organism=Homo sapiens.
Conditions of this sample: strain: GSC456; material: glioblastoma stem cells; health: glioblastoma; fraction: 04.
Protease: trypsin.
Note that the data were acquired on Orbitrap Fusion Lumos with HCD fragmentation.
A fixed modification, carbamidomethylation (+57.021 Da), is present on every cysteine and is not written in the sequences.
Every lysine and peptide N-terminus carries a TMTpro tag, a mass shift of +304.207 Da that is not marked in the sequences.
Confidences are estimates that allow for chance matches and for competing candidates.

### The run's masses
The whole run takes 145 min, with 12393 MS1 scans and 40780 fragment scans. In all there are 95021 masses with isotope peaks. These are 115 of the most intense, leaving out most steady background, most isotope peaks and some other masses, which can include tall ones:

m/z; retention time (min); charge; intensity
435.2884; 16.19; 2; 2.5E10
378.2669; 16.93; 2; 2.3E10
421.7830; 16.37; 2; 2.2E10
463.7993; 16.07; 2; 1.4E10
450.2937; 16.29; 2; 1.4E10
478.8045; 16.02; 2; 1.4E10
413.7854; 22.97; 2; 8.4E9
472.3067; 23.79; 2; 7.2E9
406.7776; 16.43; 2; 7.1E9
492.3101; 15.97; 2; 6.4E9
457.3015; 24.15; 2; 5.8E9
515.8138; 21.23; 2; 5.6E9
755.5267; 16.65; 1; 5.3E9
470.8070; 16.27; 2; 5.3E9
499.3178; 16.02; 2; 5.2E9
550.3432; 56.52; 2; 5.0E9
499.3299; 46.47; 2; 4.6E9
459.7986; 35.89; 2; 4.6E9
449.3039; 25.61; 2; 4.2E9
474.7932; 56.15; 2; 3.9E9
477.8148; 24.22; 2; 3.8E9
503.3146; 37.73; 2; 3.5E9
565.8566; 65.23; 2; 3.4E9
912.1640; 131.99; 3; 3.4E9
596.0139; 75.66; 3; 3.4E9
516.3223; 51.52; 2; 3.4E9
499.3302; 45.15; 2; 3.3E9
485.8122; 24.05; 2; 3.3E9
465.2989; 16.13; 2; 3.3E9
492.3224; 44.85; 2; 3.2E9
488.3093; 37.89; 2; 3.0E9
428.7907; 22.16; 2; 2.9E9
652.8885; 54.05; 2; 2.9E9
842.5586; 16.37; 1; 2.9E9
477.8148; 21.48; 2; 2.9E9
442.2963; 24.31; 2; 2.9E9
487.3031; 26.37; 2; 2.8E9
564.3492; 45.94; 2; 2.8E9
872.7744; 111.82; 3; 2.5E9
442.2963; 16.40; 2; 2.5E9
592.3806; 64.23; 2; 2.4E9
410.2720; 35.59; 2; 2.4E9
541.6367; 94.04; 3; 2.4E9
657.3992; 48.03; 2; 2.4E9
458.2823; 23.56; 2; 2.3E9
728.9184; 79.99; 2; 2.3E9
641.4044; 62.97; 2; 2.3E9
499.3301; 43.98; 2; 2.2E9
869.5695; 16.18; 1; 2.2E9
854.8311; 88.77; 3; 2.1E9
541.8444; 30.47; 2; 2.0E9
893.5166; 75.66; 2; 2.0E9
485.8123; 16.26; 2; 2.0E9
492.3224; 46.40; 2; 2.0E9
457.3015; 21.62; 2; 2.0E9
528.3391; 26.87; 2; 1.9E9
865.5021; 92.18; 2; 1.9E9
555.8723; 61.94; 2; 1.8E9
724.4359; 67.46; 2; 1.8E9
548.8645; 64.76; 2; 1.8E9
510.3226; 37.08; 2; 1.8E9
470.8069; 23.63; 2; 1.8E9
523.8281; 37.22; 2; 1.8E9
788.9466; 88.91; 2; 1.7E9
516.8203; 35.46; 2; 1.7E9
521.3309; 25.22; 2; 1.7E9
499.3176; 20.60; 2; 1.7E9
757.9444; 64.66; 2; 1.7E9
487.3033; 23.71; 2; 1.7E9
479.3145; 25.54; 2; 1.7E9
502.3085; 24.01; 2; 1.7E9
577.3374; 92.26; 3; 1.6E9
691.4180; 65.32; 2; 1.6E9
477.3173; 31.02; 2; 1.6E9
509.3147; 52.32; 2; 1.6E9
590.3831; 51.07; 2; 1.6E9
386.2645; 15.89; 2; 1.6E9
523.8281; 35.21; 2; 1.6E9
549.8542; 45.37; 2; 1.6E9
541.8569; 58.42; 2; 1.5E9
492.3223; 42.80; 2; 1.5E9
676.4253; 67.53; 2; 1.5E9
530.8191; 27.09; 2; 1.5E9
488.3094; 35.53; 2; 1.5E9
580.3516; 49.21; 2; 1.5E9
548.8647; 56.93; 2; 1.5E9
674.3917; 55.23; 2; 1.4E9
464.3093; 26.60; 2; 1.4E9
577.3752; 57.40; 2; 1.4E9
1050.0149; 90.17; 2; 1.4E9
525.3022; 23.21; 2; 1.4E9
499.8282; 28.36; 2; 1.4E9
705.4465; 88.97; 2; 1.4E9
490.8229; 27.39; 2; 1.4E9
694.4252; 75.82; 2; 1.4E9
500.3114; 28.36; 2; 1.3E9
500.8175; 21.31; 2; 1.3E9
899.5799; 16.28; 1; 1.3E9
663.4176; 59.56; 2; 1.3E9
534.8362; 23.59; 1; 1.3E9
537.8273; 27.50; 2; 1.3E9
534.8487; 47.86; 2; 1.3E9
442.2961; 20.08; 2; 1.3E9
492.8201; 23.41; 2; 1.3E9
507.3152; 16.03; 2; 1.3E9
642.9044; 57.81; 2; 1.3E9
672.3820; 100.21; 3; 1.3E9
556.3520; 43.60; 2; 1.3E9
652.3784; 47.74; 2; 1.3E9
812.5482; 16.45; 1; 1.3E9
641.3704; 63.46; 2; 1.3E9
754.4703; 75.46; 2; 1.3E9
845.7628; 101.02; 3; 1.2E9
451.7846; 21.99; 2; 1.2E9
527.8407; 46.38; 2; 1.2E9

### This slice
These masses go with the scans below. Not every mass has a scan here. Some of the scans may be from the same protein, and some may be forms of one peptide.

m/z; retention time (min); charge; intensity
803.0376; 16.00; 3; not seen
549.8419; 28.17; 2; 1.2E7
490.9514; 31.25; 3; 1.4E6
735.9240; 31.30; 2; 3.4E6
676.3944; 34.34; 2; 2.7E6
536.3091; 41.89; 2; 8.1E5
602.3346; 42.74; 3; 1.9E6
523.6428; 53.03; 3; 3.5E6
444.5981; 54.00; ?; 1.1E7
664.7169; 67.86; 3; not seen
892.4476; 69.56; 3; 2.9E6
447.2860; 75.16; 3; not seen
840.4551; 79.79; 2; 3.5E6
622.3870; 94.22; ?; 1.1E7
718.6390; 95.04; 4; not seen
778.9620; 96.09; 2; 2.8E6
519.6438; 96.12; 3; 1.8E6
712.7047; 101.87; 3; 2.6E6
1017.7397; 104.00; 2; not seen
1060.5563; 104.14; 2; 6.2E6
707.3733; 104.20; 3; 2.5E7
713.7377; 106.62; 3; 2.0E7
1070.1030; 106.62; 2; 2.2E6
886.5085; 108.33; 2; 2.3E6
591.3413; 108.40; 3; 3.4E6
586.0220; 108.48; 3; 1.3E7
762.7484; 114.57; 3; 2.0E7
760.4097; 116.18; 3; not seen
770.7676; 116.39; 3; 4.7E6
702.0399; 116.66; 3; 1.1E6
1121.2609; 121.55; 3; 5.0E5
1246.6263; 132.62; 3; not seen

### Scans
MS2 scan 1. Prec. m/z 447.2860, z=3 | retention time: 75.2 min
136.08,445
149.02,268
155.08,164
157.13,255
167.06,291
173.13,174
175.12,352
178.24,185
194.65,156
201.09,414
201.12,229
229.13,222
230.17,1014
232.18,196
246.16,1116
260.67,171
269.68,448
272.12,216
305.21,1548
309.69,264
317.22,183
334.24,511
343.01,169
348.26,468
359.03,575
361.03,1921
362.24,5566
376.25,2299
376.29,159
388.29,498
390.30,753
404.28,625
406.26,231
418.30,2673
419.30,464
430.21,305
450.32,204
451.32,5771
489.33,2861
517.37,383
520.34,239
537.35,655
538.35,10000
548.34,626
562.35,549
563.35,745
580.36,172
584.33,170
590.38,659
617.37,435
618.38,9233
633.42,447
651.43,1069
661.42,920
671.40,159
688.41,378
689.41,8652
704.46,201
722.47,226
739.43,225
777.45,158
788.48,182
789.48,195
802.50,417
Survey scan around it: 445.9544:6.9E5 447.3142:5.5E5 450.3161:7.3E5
Interpreted peaks: 451.32 = y1; 538.35 = y2; 269.68 = y2++; 651.43 = y3; 722.47 = y4; 418.30 = b1; 489.33 = b2; 618.38 = b3; 689.41 = b4; 802.50 = b5; 520.34 = y2-H2O; 260.67 = y2-H2O++; 633.42 = y3-H2O; 317.22 = y3-H2O++; 704.46 = y4-H2O; 671.40 = b4-H2O; 390.30 = a1; 590.38 = a3; 661.42 = a4; 173.13 = int LS-CO; 201.09 = int AE; 201.12 = int LS; 272.12 = int AEA; 305.21 = whole tag
Potential peptides:
- IAEALSK (firm, 99%)
Source protein: DNA replication licensing factor MCM5 (MCM5, P33992)

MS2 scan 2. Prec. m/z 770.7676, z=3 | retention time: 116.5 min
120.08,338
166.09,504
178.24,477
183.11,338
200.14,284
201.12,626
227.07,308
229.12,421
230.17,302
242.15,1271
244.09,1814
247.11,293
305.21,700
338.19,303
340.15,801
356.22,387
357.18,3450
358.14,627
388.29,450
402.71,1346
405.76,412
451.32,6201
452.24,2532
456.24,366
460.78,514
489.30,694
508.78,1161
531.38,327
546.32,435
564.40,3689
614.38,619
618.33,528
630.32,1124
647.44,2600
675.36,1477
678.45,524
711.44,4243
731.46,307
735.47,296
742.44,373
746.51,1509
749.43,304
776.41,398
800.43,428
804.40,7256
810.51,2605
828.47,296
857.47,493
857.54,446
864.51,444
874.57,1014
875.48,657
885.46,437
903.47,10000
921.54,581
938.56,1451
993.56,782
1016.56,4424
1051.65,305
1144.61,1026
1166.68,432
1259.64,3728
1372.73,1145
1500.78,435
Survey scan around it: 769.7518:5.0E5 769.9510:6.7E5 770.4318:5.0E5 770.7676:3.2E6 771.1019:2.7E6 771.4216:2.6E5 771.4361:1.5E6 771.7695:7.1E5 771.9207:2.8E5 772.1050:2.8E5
Interpreted peaks: 451.32 = y1; 564.40 = y2; 711.44 = y3; 356.22 = y3++; 810.51 = y4; 405.76 = y4++; 938.56 = y5; 1051.65 = y6; 1166.68 = y7; 489.30 = b2; 546.32 = b3; 675.36 = b4; 804.40 = b5; 903.47 = b6; 1016.56 = b7; 1144.61 = b8; 1259.64 = b9; 1372.73 = b10; 1500.78 = b11; 647.44 = y3-CH4SO; 746.51 = y4-CH4SO; 874.57 = y5-CH4SO; 921.54 = y5-NH3; 885.46 = b6-H2O; 776.41 = a5; 875.48 = a6; 749.43 = precursor-CH4SO+++; 201.12 = int EV-CO; 229.12 = int EV; 242.15 = int LQ; 244.09 = int QD; 247.11 = int VM[Oxidation]; 357.18 = int LQD; 456.24 = int VLQD; 305.21 = whole tag
Potential peptides:
- PSGEEVLQDIQVM[Oxidation]LK (firm, 99%)
Source protein: DNA replication licensing factor MCM5 (MCM5, P33992)

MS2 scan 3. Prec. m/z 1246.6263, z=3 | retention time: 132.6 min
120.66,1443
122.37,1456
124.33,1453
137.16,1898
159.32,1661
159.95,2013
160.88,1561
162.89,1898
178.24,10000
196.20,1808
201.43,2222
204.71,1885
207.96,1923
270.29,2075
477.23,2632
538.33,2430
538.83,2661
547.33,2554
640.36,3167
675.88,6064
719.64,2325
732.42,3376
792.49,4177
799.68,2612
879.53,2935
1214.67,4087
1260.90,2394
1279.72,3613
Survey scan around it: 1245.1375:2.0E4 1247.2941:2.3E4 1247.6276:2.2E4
Interpreted peaks: 792.49 = b4; 879.53 = b5; 1279.72 = b9
Potential peptides:
- LFQVSTLDAALSGTLSGVEGFTSQEDQEM[Oxidation]LSR as its M+1 isotope (tentative, 60%)
Source protein: DNA replication licensing factor MCM5 (MCM5, P33992), if the peptide is right

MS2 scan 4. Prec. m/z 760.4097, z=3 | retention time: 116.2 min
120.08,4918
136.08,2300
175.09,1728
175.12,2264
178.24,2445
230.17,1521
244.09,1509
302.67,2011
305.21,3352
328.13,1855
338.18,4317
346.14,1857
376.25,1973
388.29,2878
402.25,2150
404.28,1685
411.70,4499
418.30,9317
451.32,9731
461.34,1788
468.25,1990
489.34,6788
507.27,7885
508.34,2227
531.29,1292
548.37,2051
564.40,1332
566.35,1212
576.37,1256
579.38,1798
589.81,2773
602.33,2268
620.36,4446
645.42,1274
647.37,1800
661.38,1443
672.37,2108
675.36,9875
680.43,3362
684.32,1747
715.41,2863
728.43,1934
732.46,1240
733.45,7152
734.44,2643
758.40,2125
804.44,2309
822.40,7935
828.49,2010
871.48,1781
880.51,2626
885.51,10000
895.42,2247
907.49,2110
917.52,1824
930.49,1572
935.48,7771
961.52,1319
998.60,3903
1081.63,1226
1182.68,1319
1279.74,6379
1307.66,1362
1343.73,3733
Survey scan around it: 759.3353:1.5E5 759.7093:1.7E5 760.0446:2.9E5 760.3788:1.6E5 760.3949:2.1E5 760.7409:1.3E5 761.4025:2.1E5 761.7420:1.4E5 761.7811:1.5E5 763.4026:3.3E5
Interpreted peaks: -
Potential peptides: unassigned

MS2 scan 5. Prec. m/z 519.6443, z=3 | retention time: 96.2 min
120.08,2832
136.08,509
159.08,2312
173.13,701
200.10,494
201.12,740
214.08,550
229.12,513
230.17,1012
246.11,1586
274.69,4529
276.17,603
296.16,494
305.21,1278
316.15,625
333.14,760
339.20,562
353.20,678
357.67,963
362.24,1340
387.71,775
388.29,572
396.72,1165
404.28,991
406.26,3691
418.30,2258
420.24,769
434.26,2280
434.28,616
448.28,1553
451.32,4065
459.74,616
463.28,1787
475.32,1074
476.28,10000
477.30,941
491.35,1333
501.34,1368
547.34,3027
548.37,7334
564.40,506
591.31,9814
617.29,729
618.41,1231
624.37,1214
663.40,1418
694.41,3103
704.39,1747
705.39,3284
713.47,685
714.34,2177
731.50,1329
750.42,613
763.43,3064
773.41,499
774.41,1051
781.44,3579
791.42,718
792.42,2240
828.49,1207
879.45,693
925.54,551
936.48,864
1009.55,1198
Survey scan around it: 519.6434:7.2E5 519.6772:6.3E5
Interpreted peaks: 451.32 = y1; 548.37 = y2; 274.69 = y2++; 663.40 = y3; 434.26 = b1; 547.34 = b2; 694.41 = b3; 781.44 = b4; 1009.55 = b6; 763.43 = b4-H2O; 406.26 = a1; 316.15 = int SID; 120.08 = imm F; 305.21 = whole tag
Potential peptides:
- ELFSIDPK (firm, 99%)
Source protein: Protocadherin-17 (PCDH17, O14917)

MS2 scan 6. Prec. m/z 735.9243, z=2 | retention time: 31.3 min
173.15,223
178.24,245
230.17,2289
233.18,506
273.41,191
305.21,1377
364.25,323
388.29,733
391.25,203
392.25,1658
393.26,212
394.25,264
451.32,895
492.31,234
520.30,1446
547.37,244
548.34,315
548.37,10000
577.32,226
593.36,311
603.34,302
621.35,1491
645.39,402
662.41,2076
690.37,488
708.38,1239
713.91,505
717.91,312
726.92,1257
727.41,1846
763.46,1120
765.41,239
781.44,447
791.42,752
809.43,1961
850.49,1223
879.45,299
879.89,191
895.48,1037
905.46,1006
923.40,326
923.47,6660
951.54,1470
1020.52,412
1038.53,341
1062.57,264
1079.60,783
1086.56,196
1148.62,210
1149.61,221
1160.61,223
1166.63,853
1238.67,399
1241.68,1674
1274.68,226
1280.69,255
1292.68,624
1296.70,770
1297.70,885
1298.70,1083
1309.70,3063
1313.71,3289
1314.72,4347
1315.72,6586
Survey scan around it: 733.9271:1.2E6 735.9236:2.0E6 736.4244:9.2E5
Interpreted peaks: 451.32 = y1; 548.37 = y2; 662.41 = y3; 763.46 = y4; 850.49 = y5; 951.54 = y6; 1079.60 = y7; 392.25 = b1; 520.30 = b2; 621.35 = b3; 708.38 = b4; 809.43 = b5; 923.47 = b6; 1020.52 = b7; 645.39 = y3-NH3; 1062.57 = y7-NH3; 603.34 = b3-H2O; 690.37 = b4-H2O; 791.42 = b5-H2O; 905.46 = b6-H2O; 364.25 = a1; 492.31 = a2; 593.36 = a3; 781.44 = a5; 895.48 = a6; 726.92 = precursor-H2O++; 727.41 = precursor-NH3++; 305.21 = whole tag
Potential peptides:
- SQTSTNPK (firm, 99%)
Source protein: Regulation of nuclear pre-mRNA domain-containing protein 2 (RPRD2, Q5VT52)

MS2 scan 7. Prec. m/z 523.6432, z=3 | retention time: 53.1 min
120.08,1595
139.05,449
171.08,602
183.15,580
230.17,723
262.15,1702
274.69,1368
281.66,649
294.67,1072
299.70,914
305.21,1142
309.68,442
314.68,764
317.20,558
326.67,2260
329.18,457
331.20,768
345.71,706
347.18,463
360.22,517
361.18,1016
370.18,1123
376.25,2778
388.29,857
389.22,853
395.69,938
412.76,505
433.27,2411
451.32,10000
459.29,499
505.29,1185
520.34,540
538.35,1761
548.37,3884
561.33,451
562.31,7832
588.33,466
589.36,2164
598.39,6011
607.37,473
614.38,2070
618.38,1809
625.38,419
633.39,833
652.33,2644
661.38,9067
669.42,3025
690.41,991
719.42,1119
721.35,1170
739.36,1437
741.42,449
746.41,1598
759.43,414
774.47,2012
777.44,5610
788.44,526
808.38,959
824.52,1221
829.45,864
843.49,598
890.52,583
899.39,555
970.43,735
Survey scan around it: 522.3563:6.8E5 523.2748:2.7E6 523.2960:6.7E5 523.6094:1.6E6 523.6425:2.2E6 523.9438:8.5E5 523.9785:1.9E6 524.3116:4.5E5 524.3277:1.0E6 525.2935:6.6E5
Interpreted peaks: 451.32 = y1; 548.37 = y2; 274.69 = y2++; 505.29 = b2; 618.38 = b3; 719.42 = b4; 788.44 = b5-H2O; 305.21 = whole tag
Potential peptides:
- EALTSTNPK (good, 95%)
Source protein: a variant or close relative of Regulation of nuclear pre-mRNA domain-containing protein 2 (RPRD2, Q5VT52)

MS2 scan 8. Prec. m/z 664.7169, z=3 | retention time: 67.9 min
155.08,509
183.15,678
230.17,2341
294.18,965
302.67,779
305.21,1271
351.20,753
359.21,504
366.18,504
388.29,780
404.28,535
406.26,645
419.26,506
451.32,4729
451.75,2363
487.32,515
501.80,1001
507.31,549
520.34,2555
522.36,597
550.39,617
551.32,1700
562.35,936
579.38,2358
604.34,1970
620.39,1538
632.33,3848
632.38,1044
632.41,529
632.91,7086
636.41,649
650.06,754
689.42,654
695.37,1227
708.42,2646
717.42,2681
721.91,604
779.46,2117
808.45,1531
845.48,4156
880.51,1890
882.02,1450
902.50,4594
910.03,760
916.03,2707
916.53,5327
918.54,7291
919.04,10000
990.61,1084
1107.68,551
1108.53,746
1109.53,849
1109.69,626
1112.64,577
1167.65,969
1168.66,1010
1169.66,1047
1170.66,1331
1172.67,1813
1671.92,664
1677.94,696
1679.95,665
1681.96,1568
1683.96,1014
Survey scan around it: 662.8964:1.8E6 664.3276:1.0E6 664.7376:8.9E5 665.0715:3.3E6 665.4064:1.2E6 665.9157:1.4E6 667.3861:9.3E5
Interpreted peaks: 451.32 = y1; 579.38 = y2; 708.42 = y3; 779.46 = y4; 880.51 = y5; 419.26 = b1; 604.34 = b3; 717.42 = b4; 845.48 = b5; 902.50 = b6; 1112.64 = b8; 562.35 = y2-NH3; 689.42 = a4; 305.21 = whole tag
Potential peptides:
- NQGLQGPLTAEQK (firm, 99%)
Source protein: Pre-mRNA-splicing factor CWC25 homolog (CWC25, Q9NXE8)

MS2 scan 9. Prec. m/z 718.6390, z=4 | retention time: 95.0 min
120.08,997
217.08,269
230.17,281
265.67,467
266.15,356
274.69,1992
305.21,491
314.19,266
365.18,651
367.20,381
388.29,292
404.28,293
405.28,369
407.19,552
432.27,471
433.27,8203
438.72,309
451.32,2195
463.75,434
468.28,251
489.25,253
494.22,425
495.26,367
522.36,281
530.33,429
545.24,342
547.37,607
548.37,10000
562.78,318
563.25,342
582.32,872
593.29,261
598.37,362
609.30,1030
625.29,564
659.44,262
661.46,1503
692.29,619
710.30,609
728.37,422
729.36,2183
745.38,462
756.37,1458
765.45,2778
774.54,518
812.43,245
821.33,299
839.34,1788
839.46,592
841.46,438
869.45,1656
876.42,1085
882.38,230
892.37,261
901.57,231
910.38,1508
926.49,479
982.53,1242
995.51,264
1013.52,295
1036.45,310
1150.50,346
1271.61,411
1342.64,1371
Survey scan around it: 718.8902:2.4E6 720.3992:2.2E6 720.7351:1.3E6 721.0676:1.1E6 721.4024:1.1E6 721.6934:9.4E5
Interpreted peaks: 451.32 = y1; 548.37 = y2; 274.69 = y2++; 661.46 = y3; 774.54 = y4; 765.45 = y11++; 433.27 = b1; 530.33 = b2; 839.46 = b5; 926.49 = b6; 1013.52 = b7; 1271.61 = b9; 1342.64 = b10; 995.51 = b7-H2O; 405.28 = a1; 217.08 = int SE; 266.15 = int APP; 367.20 = int PPAT; 407.19 = int PPPD; 494.22 = int PPPDS; 495.26 = int PPATQ; 609.30 = int PPATQN; 120.08 = imm F; 305.21 = whole tag
Potential peptides:
- QPPPDSSEEAPPATQNFIIPK (firm, 99%)
Source protein: Serine/threonine-protein phosphatase 2A activator (PTPA, Q15257)

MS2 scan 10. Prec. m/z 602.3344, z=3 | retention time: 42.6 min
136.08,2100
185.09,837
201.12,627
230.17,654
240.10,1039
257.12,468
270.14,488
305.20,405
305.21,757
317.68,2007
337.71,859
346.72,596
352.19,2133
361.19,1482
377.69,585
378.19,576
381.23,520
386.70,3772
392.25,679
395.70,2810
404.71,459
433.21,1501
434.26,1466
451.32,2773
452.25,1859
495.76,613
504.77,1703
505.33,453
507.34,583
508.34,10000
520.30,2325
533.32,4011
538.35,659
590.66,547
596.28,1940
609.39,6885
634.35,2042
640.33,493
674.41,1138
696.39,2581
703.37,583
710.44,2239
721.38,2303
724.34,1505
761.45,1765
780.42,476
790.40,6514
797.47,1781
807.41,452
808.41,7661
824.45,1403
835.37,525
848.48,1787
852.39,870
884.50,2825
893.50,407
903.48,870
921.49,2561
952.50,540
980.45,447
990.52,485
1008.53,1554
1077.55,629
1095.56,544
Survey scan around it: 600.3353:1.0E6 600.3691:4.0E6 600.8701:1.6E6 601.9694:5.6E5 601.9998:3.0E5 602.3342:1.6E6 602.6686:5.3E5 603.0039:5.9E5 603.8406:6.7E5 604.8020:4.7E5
Interpreted peaks: 451.32 = y1; 508.34 = y2; 609.39 = y3; 305.20 = y3++; 710.44 = y4; 797.47 = y5; 884.50 = y6; 392.25 = b1; 520.30 = b2; 634.35 = b3; 721.38 = b4; 808.41 = b5; 921.49 = b6; 1008.53 = b7; 1095.56 = b8; 346.72 = y4-H2O++; 703.37 = b4-H2O; 790.40 = b5-H2O; 903.48 = b6-H2O; 990.52 = b7-H2O; 1077.55 = b8-H2O; 780.42 = a5; 893.50 = a6; 201.12 = int SI; 305.21 = whole tag
Potential peptides:
- SQNSSISSTTGK (firm, 99%)
Source protein: Stonin-2 (STON2, Q8WXE9)

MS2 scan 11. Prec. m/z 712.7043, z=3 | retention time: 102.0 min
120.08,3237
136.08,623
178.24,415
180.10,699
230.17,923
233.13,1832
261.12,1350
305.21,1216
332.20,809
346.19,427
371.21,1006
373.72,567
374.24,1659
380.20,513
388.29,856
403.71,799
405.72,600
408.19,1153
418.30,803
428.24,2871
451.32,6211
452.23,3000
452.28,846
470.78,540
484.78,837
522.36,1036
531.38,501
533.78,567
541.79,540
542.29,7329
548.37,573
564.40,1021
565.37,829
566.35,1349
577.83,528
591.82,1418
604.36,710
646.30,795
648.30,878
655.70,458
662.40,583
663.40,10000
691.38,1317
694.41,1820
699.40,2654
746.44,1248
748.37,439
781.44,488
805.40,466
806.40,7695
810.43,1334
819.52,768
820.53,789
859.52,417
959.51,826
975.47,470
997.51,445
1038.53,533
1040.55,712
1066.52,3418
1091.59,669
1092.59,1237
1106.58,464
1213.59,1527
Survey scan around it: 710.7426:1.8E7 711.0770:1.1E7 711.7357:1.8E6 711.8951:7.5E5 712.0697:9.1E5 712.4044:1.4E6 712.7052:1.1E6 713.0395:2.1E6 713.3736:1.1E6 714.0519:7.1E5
Interpreted peaks: 451.32 = y1; 566.35 = y2; 663.40 = y3; 332.20 = y3++; 810.43 = y4; 405.72 = y4++; 691.38 = b3; 806.40 = b4; 1066.52 = b6; 1213.59 = b7; 746.44 = y4-CH4SO; 373.72 = y4-CH4SO++; 859.52 = y5-CH4SO; 1038.53 = a6; 233.13 = int PY-CO; 261.12 = int PY; 408.19 = int PYF; 120.08 = imm F; 136.08 = imm Y; 305.21 = whole tag
Potential peptides:
- CP[Oxidation]LDPYFIM[Oxidation]PDK (fair, 75%)
Source protein: DNA replication licensing factor MCM5 (MCM5, P33992), if the peptide is right

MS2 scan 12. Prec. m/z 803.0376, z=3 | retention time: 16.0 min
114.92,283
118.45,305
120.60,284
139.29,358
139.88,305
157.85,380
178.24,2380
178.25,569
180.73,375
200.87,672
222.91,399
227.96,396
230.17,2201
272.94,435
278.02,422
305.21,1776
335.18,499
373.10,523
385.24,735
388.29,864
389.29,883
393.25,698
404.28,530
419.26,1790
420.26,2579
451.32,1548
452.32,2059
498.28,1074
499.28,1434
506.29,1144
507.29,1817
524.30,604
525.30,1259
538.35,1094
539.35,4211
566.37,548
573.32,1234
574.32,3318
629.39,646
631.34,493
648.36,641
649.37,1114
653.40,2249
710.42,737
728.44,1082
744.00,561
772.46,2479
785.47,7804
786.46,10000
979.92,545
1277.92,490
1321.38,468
Interpreted peaks: -
Potential peptides: unknown

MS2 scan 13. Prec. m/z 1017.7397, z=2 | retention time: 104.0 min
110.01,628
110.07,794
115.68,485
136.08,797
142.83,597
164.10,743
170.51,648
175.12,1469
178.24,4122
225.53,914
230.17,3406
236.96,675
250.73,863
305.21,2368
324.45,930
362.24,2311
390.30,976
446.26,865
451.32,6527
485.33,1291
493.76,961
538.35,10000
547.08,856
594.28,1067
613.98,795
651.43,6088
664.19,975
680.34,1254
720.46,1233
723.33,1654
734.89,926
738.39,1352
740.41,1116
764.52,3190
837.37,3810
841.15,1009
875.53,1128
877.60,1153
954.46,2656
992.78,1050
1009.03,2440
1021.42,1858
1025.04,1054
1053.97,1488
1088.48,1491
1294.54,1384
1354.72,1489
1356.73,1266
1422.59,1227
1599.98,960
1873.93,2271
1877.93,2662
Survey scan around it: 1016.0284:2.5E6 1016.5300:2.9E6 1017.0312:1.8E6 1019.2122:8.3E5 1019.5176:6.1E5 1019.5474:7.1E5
Interpreted peaks: -
Potential peptides: none found

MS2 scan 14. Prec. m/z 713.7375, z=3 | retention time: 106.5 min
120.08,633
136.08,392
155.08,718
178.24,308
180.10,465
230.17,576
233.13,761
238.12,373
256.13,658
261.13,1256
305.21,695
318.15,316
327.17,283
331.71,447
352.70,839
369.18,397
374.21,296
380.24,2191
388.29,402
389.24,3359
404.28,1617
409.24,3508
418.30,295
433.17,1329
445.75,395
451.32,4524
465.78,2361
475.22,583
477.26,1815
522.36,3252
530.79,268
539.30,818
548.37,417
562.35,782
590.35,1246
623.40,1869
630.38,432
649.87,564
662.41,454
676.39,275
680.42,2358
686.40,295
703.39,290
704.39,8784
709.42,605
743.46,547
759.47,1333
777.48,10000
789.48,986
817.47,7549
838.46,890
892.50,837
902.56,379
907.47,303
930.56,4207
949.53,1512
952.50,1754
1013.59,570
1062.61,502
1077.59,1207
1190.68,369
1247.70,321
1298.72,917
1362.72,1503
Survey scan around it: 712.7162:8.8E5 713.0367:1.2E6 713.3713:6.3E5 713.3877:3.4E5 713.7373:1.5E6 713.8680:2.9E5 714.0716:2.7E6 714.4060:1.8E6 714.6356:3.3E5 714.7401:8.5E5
Interpreted peaks: 451.32 = y1; 522.36 = y2; 623.40 = y3; 680.42 = y4; 777.48 = y5; 389.24 = y5++; 892.50 = y6; 949.53 = y7; 1062.61 = y8; 477.26 = b2; 590.35 = b3; 704.39 = b4; 817.47 = b5; 930.56 = b6; 1077.59 = b7; 1190.68 = b8; 1247.70 = b9; 1362.72 = b10; 662.41 = y4-H2O; 331.71 = y4-H2O++; 759.47 = y5-H2O; 380.24 = y5-H2O++; 1013.59 = b7-CH4SO; 1298.72 = b10-CH4SO; 562.35 = a3; 676.39 = a4; 789.48 = a5; 902.56 = a6; 155.08 = int PG; 233.13 = int LM[Oxidation]-CO; 238.12 = int PGT-H2O; 256.13 = int PGT; 261.13 = int LM[Oxidation]; 318.15 = int M[Oxidation]LG; 327.17 = int PGTA; 374.21 = int LLM[Oxidation]; 433.17 = int M[Oxidation]LGD; 305.21 = whole tag
Potential peptides:
- GDINLLM[Oxidation]LGDPGTAK (firm, 99%)
Source protein: DNA replication licensing factor MCM5 (MCM5, P33992)

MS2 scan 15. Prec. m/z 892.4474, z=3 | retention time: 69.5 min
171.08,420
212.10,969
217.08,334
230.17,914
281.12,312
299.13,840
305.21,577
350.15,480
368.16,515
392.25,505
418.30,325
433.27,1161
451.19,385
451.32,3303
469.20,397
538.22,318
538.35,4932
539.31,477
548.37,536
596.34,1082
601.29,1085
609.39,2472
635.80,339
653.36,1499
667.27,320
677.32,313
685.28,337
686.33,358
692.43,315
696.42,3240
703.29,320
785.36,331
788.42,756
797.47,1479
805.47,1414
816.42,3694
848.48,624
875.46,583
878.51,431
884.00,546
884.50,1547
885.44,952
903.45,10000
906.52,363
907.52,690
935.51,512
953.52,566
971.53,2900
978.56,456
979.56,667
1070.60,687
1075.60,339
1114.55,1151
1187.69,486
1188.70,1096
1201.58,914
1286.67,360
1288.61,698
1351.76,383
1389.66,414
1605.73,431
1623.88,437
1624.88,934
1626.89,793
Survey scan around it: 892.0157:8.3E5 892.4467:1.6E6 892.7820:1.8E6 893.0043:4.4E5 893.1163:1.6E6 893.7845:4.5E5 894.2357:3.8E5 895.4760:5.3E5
Interpreted peaks: 451.32 = y1; 538.35 = y2; 609.39 = y3; 696.42 = y4; 797.47 = y5; 884.50 = y6; 971.53 = y7; 1070.60 = y8; 1286.67 = y10; 392.25 = b1; 539.31 = b2; 653.36 = b3; 816.42 = b4; 903.45 = b5; 1114.55 = b7; 1201.58 = b8; 1288.61 = b9; 1389.66 = b10; 1605.73 = b12; 953.52 = y7-H2O; 885.44 = b5-H2O; 788.42 = a4; 875.46 = a5; 212.10 = int PN; 217.08 = int SE; 281.12 = int SPN-H2O; 299.13 = int SPN; 305.21 = whole tag
Potential peptides:
- SFNYSPNSSTSEVSSTSASK (firm, 99%)
Source protein: Regulation of nuclear pre-mRNA domain-containing protein 2 (RPRD2, Q5VT52)

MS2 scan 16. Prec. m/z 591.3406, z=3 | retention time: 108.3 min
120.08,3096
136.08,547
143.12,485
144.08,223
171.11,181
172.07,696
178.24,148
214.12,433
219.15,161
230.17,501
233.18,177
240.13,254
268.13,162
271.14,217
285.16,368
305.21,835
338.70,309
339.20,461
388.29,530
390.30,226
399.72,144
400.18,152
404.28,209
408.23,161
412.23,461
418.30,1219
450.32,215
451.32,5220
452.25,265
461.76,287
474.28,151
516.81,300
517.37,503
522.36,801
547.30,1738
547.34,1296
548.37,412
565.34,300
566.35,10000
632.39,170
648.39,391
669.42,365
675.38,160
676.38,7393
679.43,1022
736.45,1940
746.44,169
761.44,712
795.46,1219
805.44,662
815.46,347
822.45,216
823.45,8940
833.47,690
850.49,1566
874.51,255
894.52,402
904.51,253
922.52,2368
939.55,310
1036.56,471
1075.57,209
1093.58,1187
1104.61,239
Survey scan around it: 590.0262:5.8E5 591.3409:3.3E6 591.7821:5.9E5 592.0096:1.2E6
Interpreted peaks: 451.32 = y1; 566.35 = y2; 679.43 = y3; 736.45 = y4; 850.49 = y5; 418.30 = b1; 547.34 = b2; 676.38 = b3; 823.45 = b4; 922.52 = b5; 1036.56 = b6; 1093.58 = b7; 833.47 = y5-NH3; 805.44 = b4-H2O; 904.51 = b5-H2O; 1075.57 = b7-H2O; 390.30 = a1; 648.39 = a3; 795.46 = a4; 894.52 = a5; 143.12 = int GL-CO; 144.08 = int NG-CO; 171.11 = int GL; 172.07 = int NG; 214.12 = int VN; 271.14 = int VNG; 285.16 = int NGL; 400.18 = int NGLD; 120.08 = imm F; 305.21 = whole tag
Potential peptides:
- LEEFVNGLDK (firm, 99%)
Source protein: Regulation of nuclear pre-mRNA domain-containing protein 2 (RPRD2, Q5VT52)

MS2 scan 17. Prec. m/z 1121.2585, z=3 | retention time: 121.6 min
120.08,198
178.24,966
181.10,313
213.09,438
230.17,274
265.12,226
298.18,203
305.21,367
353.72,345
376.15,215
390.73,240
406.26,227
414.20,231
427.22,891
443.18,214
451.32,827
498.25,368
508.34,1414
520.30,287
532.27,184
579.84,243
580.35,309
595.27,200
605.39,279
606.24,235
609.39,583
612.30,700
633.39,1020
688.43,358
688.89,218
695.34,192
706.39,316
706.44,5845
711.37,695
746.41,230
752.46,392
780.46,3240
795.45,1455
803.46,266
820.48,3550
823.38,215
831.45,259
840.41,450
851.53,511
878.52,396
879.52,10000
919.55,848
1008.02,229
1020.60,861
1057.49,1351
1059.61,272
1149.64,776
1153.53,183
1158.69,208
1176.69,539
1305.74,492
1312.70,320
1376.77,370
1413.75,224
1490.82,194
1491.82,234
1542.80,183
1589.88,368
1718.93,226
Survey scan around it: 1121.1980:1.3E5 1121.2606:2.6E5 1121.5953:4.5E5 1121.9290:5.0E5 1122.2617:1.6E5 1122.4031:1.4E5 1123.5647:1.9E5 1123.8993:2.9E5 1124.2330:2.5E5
Interpreted peaks: 451.32 = y1; 508.34 = y2; 609.39 = y3; 706.44 = y4; 353.72 = y4++; 820.48 = y5; 919.55 = y6; 1020.60 = y7; 1149.64 = y8; 1312.70 = y9; 1413.75 = y10; 1542.80 = y11; 406.26 = b1; 520.30 = b2; 633.39 = b3; 780.46 = b4; 879.52 = b5; 1176.69 = b8; 1305.74 = b9; 1376.77 = b10; 1490.82 = b11; 1589.88 = b12; 1718.93 = b13; 688.43 = y4-H2O; 803.46 = y5-NH3; 1059.61 = b7-H2O; 1158.69 = b8-H2O; 605.39 = a3; 752.46 = a4; 851.53 = a5; 265.12 = int TY; 298.18 = int VPT; 414.20 = int VEAN; 427.22 = int PTVE; 498.25 = int PTVEA; 612.30 = int PTVEAN; 120.08 = imm F; 305.21 = whole tag; 1491.82 = b11 M+1
Potential peptides:
- TNLFVPTVEANVETETYETVNPTGK (firm, 99%)
Source protein: Protocadherin-17 (PCDH17, O14917)

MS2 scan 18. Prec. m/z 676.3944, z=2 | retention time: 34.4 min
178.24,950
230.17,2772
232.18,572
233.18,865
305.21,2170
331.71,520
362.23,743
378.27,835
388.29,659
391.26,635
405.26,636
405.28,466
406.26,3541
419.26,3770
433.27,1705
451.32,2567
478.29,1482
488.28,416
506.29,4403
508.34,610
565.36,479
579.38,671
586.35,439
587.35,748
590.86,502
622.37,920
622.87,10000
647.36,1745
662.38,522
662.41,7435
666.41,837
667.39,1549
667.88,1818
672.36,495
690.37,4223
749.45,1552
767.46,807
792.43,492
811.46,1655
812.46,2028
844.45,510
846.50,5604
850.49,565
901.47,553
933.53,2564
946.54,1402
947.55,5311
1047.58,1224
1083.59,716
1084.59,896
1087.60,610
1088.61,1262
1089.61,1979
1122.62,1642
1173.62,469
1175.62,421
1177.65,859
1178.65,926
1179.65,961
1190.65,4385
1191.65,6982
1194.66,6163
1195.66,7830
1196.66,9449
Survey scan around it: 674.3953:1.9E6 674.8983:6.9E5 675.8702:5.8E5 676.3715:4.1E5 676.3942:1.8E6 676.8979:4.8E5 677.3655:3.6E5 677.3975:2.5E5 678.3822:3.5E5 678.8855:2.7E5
Interpreted peaks: 451.32 = y1; 508.34 = y2; 565.36 = y3; 662.41 = y4; 331.71 = y4++; 749.45 = y5; 846.50 = y6; 933.53 = y7; 419.26 = b1; 506.29 = b2; 690.37 = b4; 844.45 = b6; 901.47 = b7; 488.28 = b2-H2O; 672.36 = b4-H2O; 391.26 = a1; 478.29 = a2; 662.38 = a4; 667.39 = precursor-H2O++; 667.88 = precursor-NH3++; 305.21 = whole tag
Potential peptides:
- NSPSPGGK (firm, 99%)
Source protein: Transmembrane protein 53 (TMEM53, Q6P2H8)

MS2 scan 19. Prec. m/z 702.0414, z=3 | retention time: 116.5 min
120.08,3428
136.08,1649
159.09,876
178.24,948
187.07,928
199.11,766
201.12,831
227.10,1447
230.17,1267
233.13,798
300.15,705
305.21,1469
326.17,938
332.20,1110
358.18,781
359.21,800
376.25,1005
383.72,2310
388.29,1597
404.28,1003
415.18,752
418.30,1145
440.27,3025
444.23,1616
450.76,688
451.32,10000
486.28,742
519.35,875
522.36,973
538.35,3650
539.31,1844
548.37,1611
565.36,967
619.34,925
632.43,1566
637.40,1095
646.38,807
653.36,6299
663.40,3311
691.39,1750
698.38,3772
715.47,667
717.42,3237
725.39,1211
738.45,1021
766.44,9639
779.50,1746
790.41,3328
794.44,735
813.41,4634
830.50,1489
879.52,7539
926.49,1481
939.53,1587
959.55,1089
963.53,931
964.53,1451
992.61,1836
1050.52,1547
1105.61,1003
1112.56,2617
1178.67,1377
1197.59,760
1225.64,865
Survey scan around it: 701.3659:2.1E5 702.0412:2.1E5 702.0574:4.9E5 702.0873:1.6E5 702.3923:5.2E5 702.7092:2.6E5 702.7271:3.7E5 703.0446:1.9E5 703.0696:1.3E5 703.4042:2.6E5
Interpreted peaks: 451.32 = y1; 663.40 = y3; 332.20 = y3++; 794.44 = y4; 790.41 = b4; 1050.52 = b6; 1197.59 = b7; 326.17 = int PLD; 120.08 = imm F; 136.08 = imm Y; 305.21 = whole tag
Potential peptides:
- CPLDPYFIMPDK (firm, 99%)
Source protein: DNA replication licensing factor MCM5 (MCM5, P33992)
Likely also present: AYNILIGELDCSK/3 at m/z 702.06, with 538.35 = y2; 539.31 = b2; 653.36 = b3; 698.38 = y3; 766.44 = b4; 813.41 = y4; 879.52 = b5; 926.49 = y5; 992.61 = b6; 1112.56 = y7; 1178.67 = b8; 1225.64 = y8

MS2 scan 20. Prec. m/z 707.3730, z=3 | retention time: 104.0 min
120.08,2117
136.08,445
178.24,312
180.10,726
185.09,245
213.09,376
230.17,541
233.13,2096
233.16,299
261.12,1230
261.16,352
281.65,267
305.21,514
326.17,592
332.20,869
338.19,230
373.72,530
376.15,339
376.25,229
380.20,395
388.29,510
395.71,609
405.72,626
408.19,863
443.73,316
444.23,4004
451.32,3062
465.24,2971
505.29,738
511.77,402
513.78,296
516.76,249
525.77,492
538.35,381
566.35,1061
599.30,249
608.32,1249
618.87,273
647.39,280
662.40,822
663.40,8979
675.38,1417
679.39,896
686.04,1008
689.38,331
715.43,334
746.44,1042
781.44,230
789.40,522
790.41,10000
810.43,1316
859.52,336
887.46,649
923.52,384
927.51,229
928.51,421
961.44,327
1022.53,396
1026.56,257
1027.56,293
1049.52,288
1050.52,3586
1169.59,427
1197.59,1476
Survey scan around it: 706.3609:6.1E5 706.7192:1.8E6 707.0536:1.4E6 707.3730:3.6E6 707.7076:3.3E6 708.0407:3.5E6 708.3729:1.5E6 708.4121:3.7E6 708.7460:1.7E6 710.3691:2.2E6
Relative to scan 19, this peptide measures about 15.99 Da heavier. Shared peaks include that scan's b4, b6, b7, y1, y3 and y3++. Shifted by that mass: that scan's y4 to 810.43.
Interpreted peaks: 451.32 = y1; 566.35 = y2; 663.40 = y3; 332.20 = y3++; 810.43 = y4; 405.72 = y4++; 923.52 = y5; 465.24 = b1; 675.38 = b3; 790.41 = b4; 887.46 = b5; 1050.52 = b6; 1197.59 = b7; 746.44 = y4-CH4SO; 373.72 = y4-CH4SO++; 859.52 = y5-CH4SO; 608.32 = y7-H2O++; 647.39 = a3; 1022.53 = a6; 1169.59 = a7; 686.04 = precursor-CH4SO+++; 185.09 = int DP-CO; 213.09 = int DP; 233.13 = int PY-CO; 233.16 = int FI-CO; 261.12 = int PY; 261.16 = int FI; 326.17 = int PLD; 376.15 = int DPY; 408.19 = int PYF; 120.08 = imm F; 136.08 = imm Y; 305.21 = whole tag
Potential peptides:
- CPLDPYFIM[Oxidation]PDK (firm, 99%)
Source protein: DNA replication licensing factor MCM5 (MCM5, P33992)

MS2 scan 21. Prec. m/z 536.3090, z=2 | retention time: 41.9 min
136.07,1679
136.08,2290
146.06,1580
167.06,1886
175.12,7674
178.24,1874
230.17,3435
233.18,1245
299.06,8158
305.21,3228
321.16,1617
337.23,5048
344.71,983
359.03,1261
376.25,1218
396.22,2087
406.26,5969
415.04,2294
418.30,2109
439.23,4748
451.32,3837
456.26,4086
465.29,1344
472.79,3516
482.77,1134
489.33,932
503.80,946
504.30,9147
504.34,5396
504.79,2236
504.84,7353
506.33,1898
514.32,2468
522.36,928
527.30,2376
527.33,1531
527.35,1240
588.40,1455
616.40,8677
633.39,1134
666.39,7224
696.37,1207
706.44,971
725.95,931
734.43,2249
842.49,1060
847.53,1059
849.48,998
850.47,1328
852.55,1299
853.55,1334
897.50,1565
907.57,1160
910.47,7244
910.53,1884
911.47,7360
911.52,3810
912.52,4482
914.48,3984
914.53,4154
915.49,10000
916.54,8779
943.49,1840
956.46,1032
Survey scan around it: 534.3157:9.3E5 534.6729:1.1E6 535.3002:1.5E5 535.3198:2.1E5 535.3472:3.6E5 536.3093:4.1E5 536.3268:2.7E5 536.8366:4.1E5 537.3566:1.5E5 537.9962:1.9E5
Interpreted peaks: 175.12 = y1; 439.23 = y3; 696.37 = y6; 376.25 = b1; 633.39 = b4; 734.43 = b5; 897.50 = b6; 321.16 = y2-NH3; 706.44 = a5; 527.30 = precursor-H2O++; 136.08 = imm Y; 305.21 = whole tag
Potential peptides:
- AGSITYR (speculative, 30%)
- ALSGTYR (speculative, 30%)

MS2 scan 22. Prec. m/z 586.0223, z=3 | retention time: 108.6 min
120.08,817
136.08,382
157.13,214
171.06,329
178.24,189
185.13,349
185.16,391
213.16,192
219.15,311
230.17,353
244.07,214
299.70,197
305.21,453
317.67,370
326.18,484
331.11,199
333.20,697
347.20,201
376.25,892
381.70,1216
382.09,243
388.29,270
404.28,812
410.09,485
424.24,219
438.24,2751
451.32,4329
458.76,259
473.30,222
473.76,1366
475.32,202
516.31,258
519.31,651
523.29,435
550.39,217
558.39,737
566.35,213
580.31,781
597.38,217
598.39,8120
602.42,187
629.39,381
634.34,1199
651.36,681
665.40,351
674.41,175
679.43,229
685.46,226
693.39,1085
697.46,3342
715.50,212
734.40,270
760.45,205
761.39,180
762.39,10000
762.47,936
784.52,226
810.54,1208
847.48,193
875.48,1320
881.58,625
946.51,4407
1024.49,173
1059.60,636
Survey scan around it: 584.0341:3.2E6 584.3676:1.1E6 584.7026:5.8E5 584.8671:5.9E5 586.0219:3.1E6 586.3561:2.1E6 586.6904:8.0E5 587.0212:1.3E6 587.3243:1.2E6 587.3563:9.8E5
Interpreted peaks: 451.32 = y1; 598.39 = y2; 299.70 = y2++; 697.46 = y3; 810.54 = y4; 881.58 = y5; 404.28 = b1; 519.31 = b2; 634.34 = b3; 762.39 = b4; 875.48 = b5; 946.51 = b6; 1059.60 = b7; 734.40 = a4; 847.48 = a5; 157.13 = int IA-CO; 185.13 = int IA; 185.16 = int IV-CO; 213.16 = int IV; 120.08 = imm F; 305.21 = whole tag
Potential peptides:
- VDDQIAIVFK (firm, 99%)
Source protein: Serine/threonine-protein phosphatase 2A activator (PTPA, Q15257)

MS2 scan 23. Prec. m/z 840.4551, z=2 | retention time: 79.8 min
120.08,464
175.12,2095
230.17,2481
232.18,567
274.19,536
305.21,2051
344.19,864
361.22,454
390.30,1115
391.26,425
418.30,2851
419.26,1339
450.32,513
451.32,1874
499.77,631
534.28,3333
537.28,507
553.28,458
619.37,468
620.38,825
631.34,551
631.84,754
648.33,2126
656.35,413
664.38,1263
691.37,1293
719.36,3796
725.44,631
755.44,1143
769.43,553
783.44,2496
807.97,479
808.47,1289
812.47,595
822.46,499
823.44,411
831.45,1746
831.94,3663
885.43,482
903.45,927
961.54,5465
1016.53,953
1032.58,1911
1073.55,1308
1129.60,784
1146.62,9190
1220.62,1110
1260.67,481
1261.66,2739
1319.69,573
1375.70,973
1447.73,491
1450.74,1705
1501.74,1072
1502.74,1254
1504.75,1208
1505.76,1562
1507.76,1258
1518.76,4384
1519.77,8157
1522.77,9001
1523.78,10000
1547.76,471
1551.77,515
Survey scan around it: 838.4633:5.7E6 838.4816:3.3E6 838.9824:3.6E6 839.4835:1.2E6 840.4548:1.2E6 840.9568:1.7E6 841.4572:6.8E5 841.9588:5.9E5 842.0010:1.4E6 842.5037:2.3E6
Interpreted peaks: 175.12 = y1; 274.19 = y2; 361.22 = y3; 664.38 = y6; 961.54 = y9; 1032.58 = y10; 1146.62 = y11; 1261.66 = y12; 419.26 = b1; 534.28 = b2; 648.33 = b3; 719.36 = b4; 903.45 = b6; 1016.53 = b7; 1073.55 = b8; 1220.62 = b9; 1319.69 = b10; 344.19 = y3-NH3; 1129.60 = y11-NH3; 885.43 = b6-H2O; 391.26 = a1; 691.37 = a4; 831.45 = precursor-H2O++; 831.94 = precursor-NH3++; 120.08 = imm F; 305.21 = whole tag
Potential peptides:
- NDNAPSIGFVSVR (firm, 99%)
Source protein: Protocadherin-17 (PCDH17, O14917)

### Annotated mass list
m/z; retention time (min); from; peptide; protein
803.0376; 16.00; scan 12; not assigned; -
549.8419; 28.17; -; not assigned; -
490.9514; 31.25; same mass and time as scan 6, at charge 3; SQTSTNPK; RPRD2
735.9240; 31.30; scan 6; SQTSTNPK; RPRD2
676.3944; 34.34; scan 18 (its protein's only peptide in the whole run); NSPSPGGK; TMEM53 (rests on one peptide)
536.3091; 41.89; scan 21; AGSITYR (only a guess); -
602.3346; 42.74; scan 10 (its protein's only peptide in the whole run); SQNSSISSTTGK; STON2 (rests on one peptide)
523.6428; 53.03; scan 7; EALTSTNPK; a variant or close relative of RPRD2
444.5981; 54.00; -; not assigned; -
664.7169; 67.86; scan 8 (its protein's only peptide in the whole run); NQGLQGPLTAEQK; CWC25 (rests on one peptide)
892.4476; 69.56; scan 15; SFNYSPNSSTSEVSSTSASK; RPRD2
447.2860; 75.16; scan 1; IAEALSK; MCM5
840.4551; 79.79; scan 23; NDNAPSIGFVSVR; PCDH17
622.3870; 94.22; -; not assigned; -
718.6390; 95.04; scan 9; QPPPDSSEEAPPATQNFIIPK; PTPA
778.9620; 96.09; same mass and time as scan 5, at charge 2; ELFSIDPK; PCDH17
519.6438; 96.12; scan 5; ELFSIDPK; PCDH17
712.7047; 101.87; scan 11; CP[Oxidation]LDPYFIM[Oxidation]PDK (uncertain); MCM5, if the peptide is right
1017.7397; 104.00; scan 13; not assigned; -
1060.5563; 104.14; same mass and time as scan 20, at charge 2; CPLDPYFIM[Oxidation]PDK; MCM5
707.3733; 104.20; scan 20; CPLDPYFIM[Oxidation]PDK; MCM5
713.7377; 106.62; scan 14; GDINLLM[Oxidation]LGDPGTAK; MCM5
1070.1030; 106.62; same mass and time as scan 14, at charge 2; GDINLLM[Oxidation]LGDPGTAK; MCM5
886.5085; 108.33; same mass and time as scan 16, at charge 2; LEEFVNGLDK; RPRD2
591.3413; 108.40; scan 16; LEEFVNGLDK; RPRD2
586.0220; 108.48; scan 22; VDDQIAIVFK; PTPA
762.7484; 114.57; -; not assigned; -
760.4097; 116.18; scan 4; not assigned; -
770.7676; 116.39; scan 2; PSGEEVLQDIQVM[Oxidation]LK; MCM5
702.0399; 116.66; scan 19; CPLDPYFIMPDK; MCM5
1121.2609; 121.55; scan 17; TNLFVPTVEANVETETYETVNPTGK; PCDH17
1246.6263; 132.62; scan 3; LFQVSTLDAALSGTLSGVEGFTSQEDQEM[Oxidation]LSR as its M+1 isotope (uncertain); MCM5, if the peptide is right

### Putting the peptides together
- Scans 1, 2, 14, 19 and 20: 4 peptides of DNA replication licensing factor MCM5 (MCM5, P33992). These scans cover residues 115-129, 207-218, 373-387 and 619-625 of its 734 residues. Scans 3 and 11 may belong here too.
- Scans 5, 17 and 23: 3 peptides of Protocadherin-17 (PCDH17, O14917). These scans cover residues 292-299, 345-357 and 971-995 of its 1159 residues.
- Scans 6, 7, 15 and 16: 4 peptides of Regulation of nuclear pre-mRNA domain-containing protein 2 (RPRD2, Q5VT52) or of its close relatives.
- Scans 9 and 22: 2 peptides of Serine/threonine-protein phosphatase 2A activator (PTPA, Q15257). These scans cover residues 7-27 and 209-218 of its 358 residues.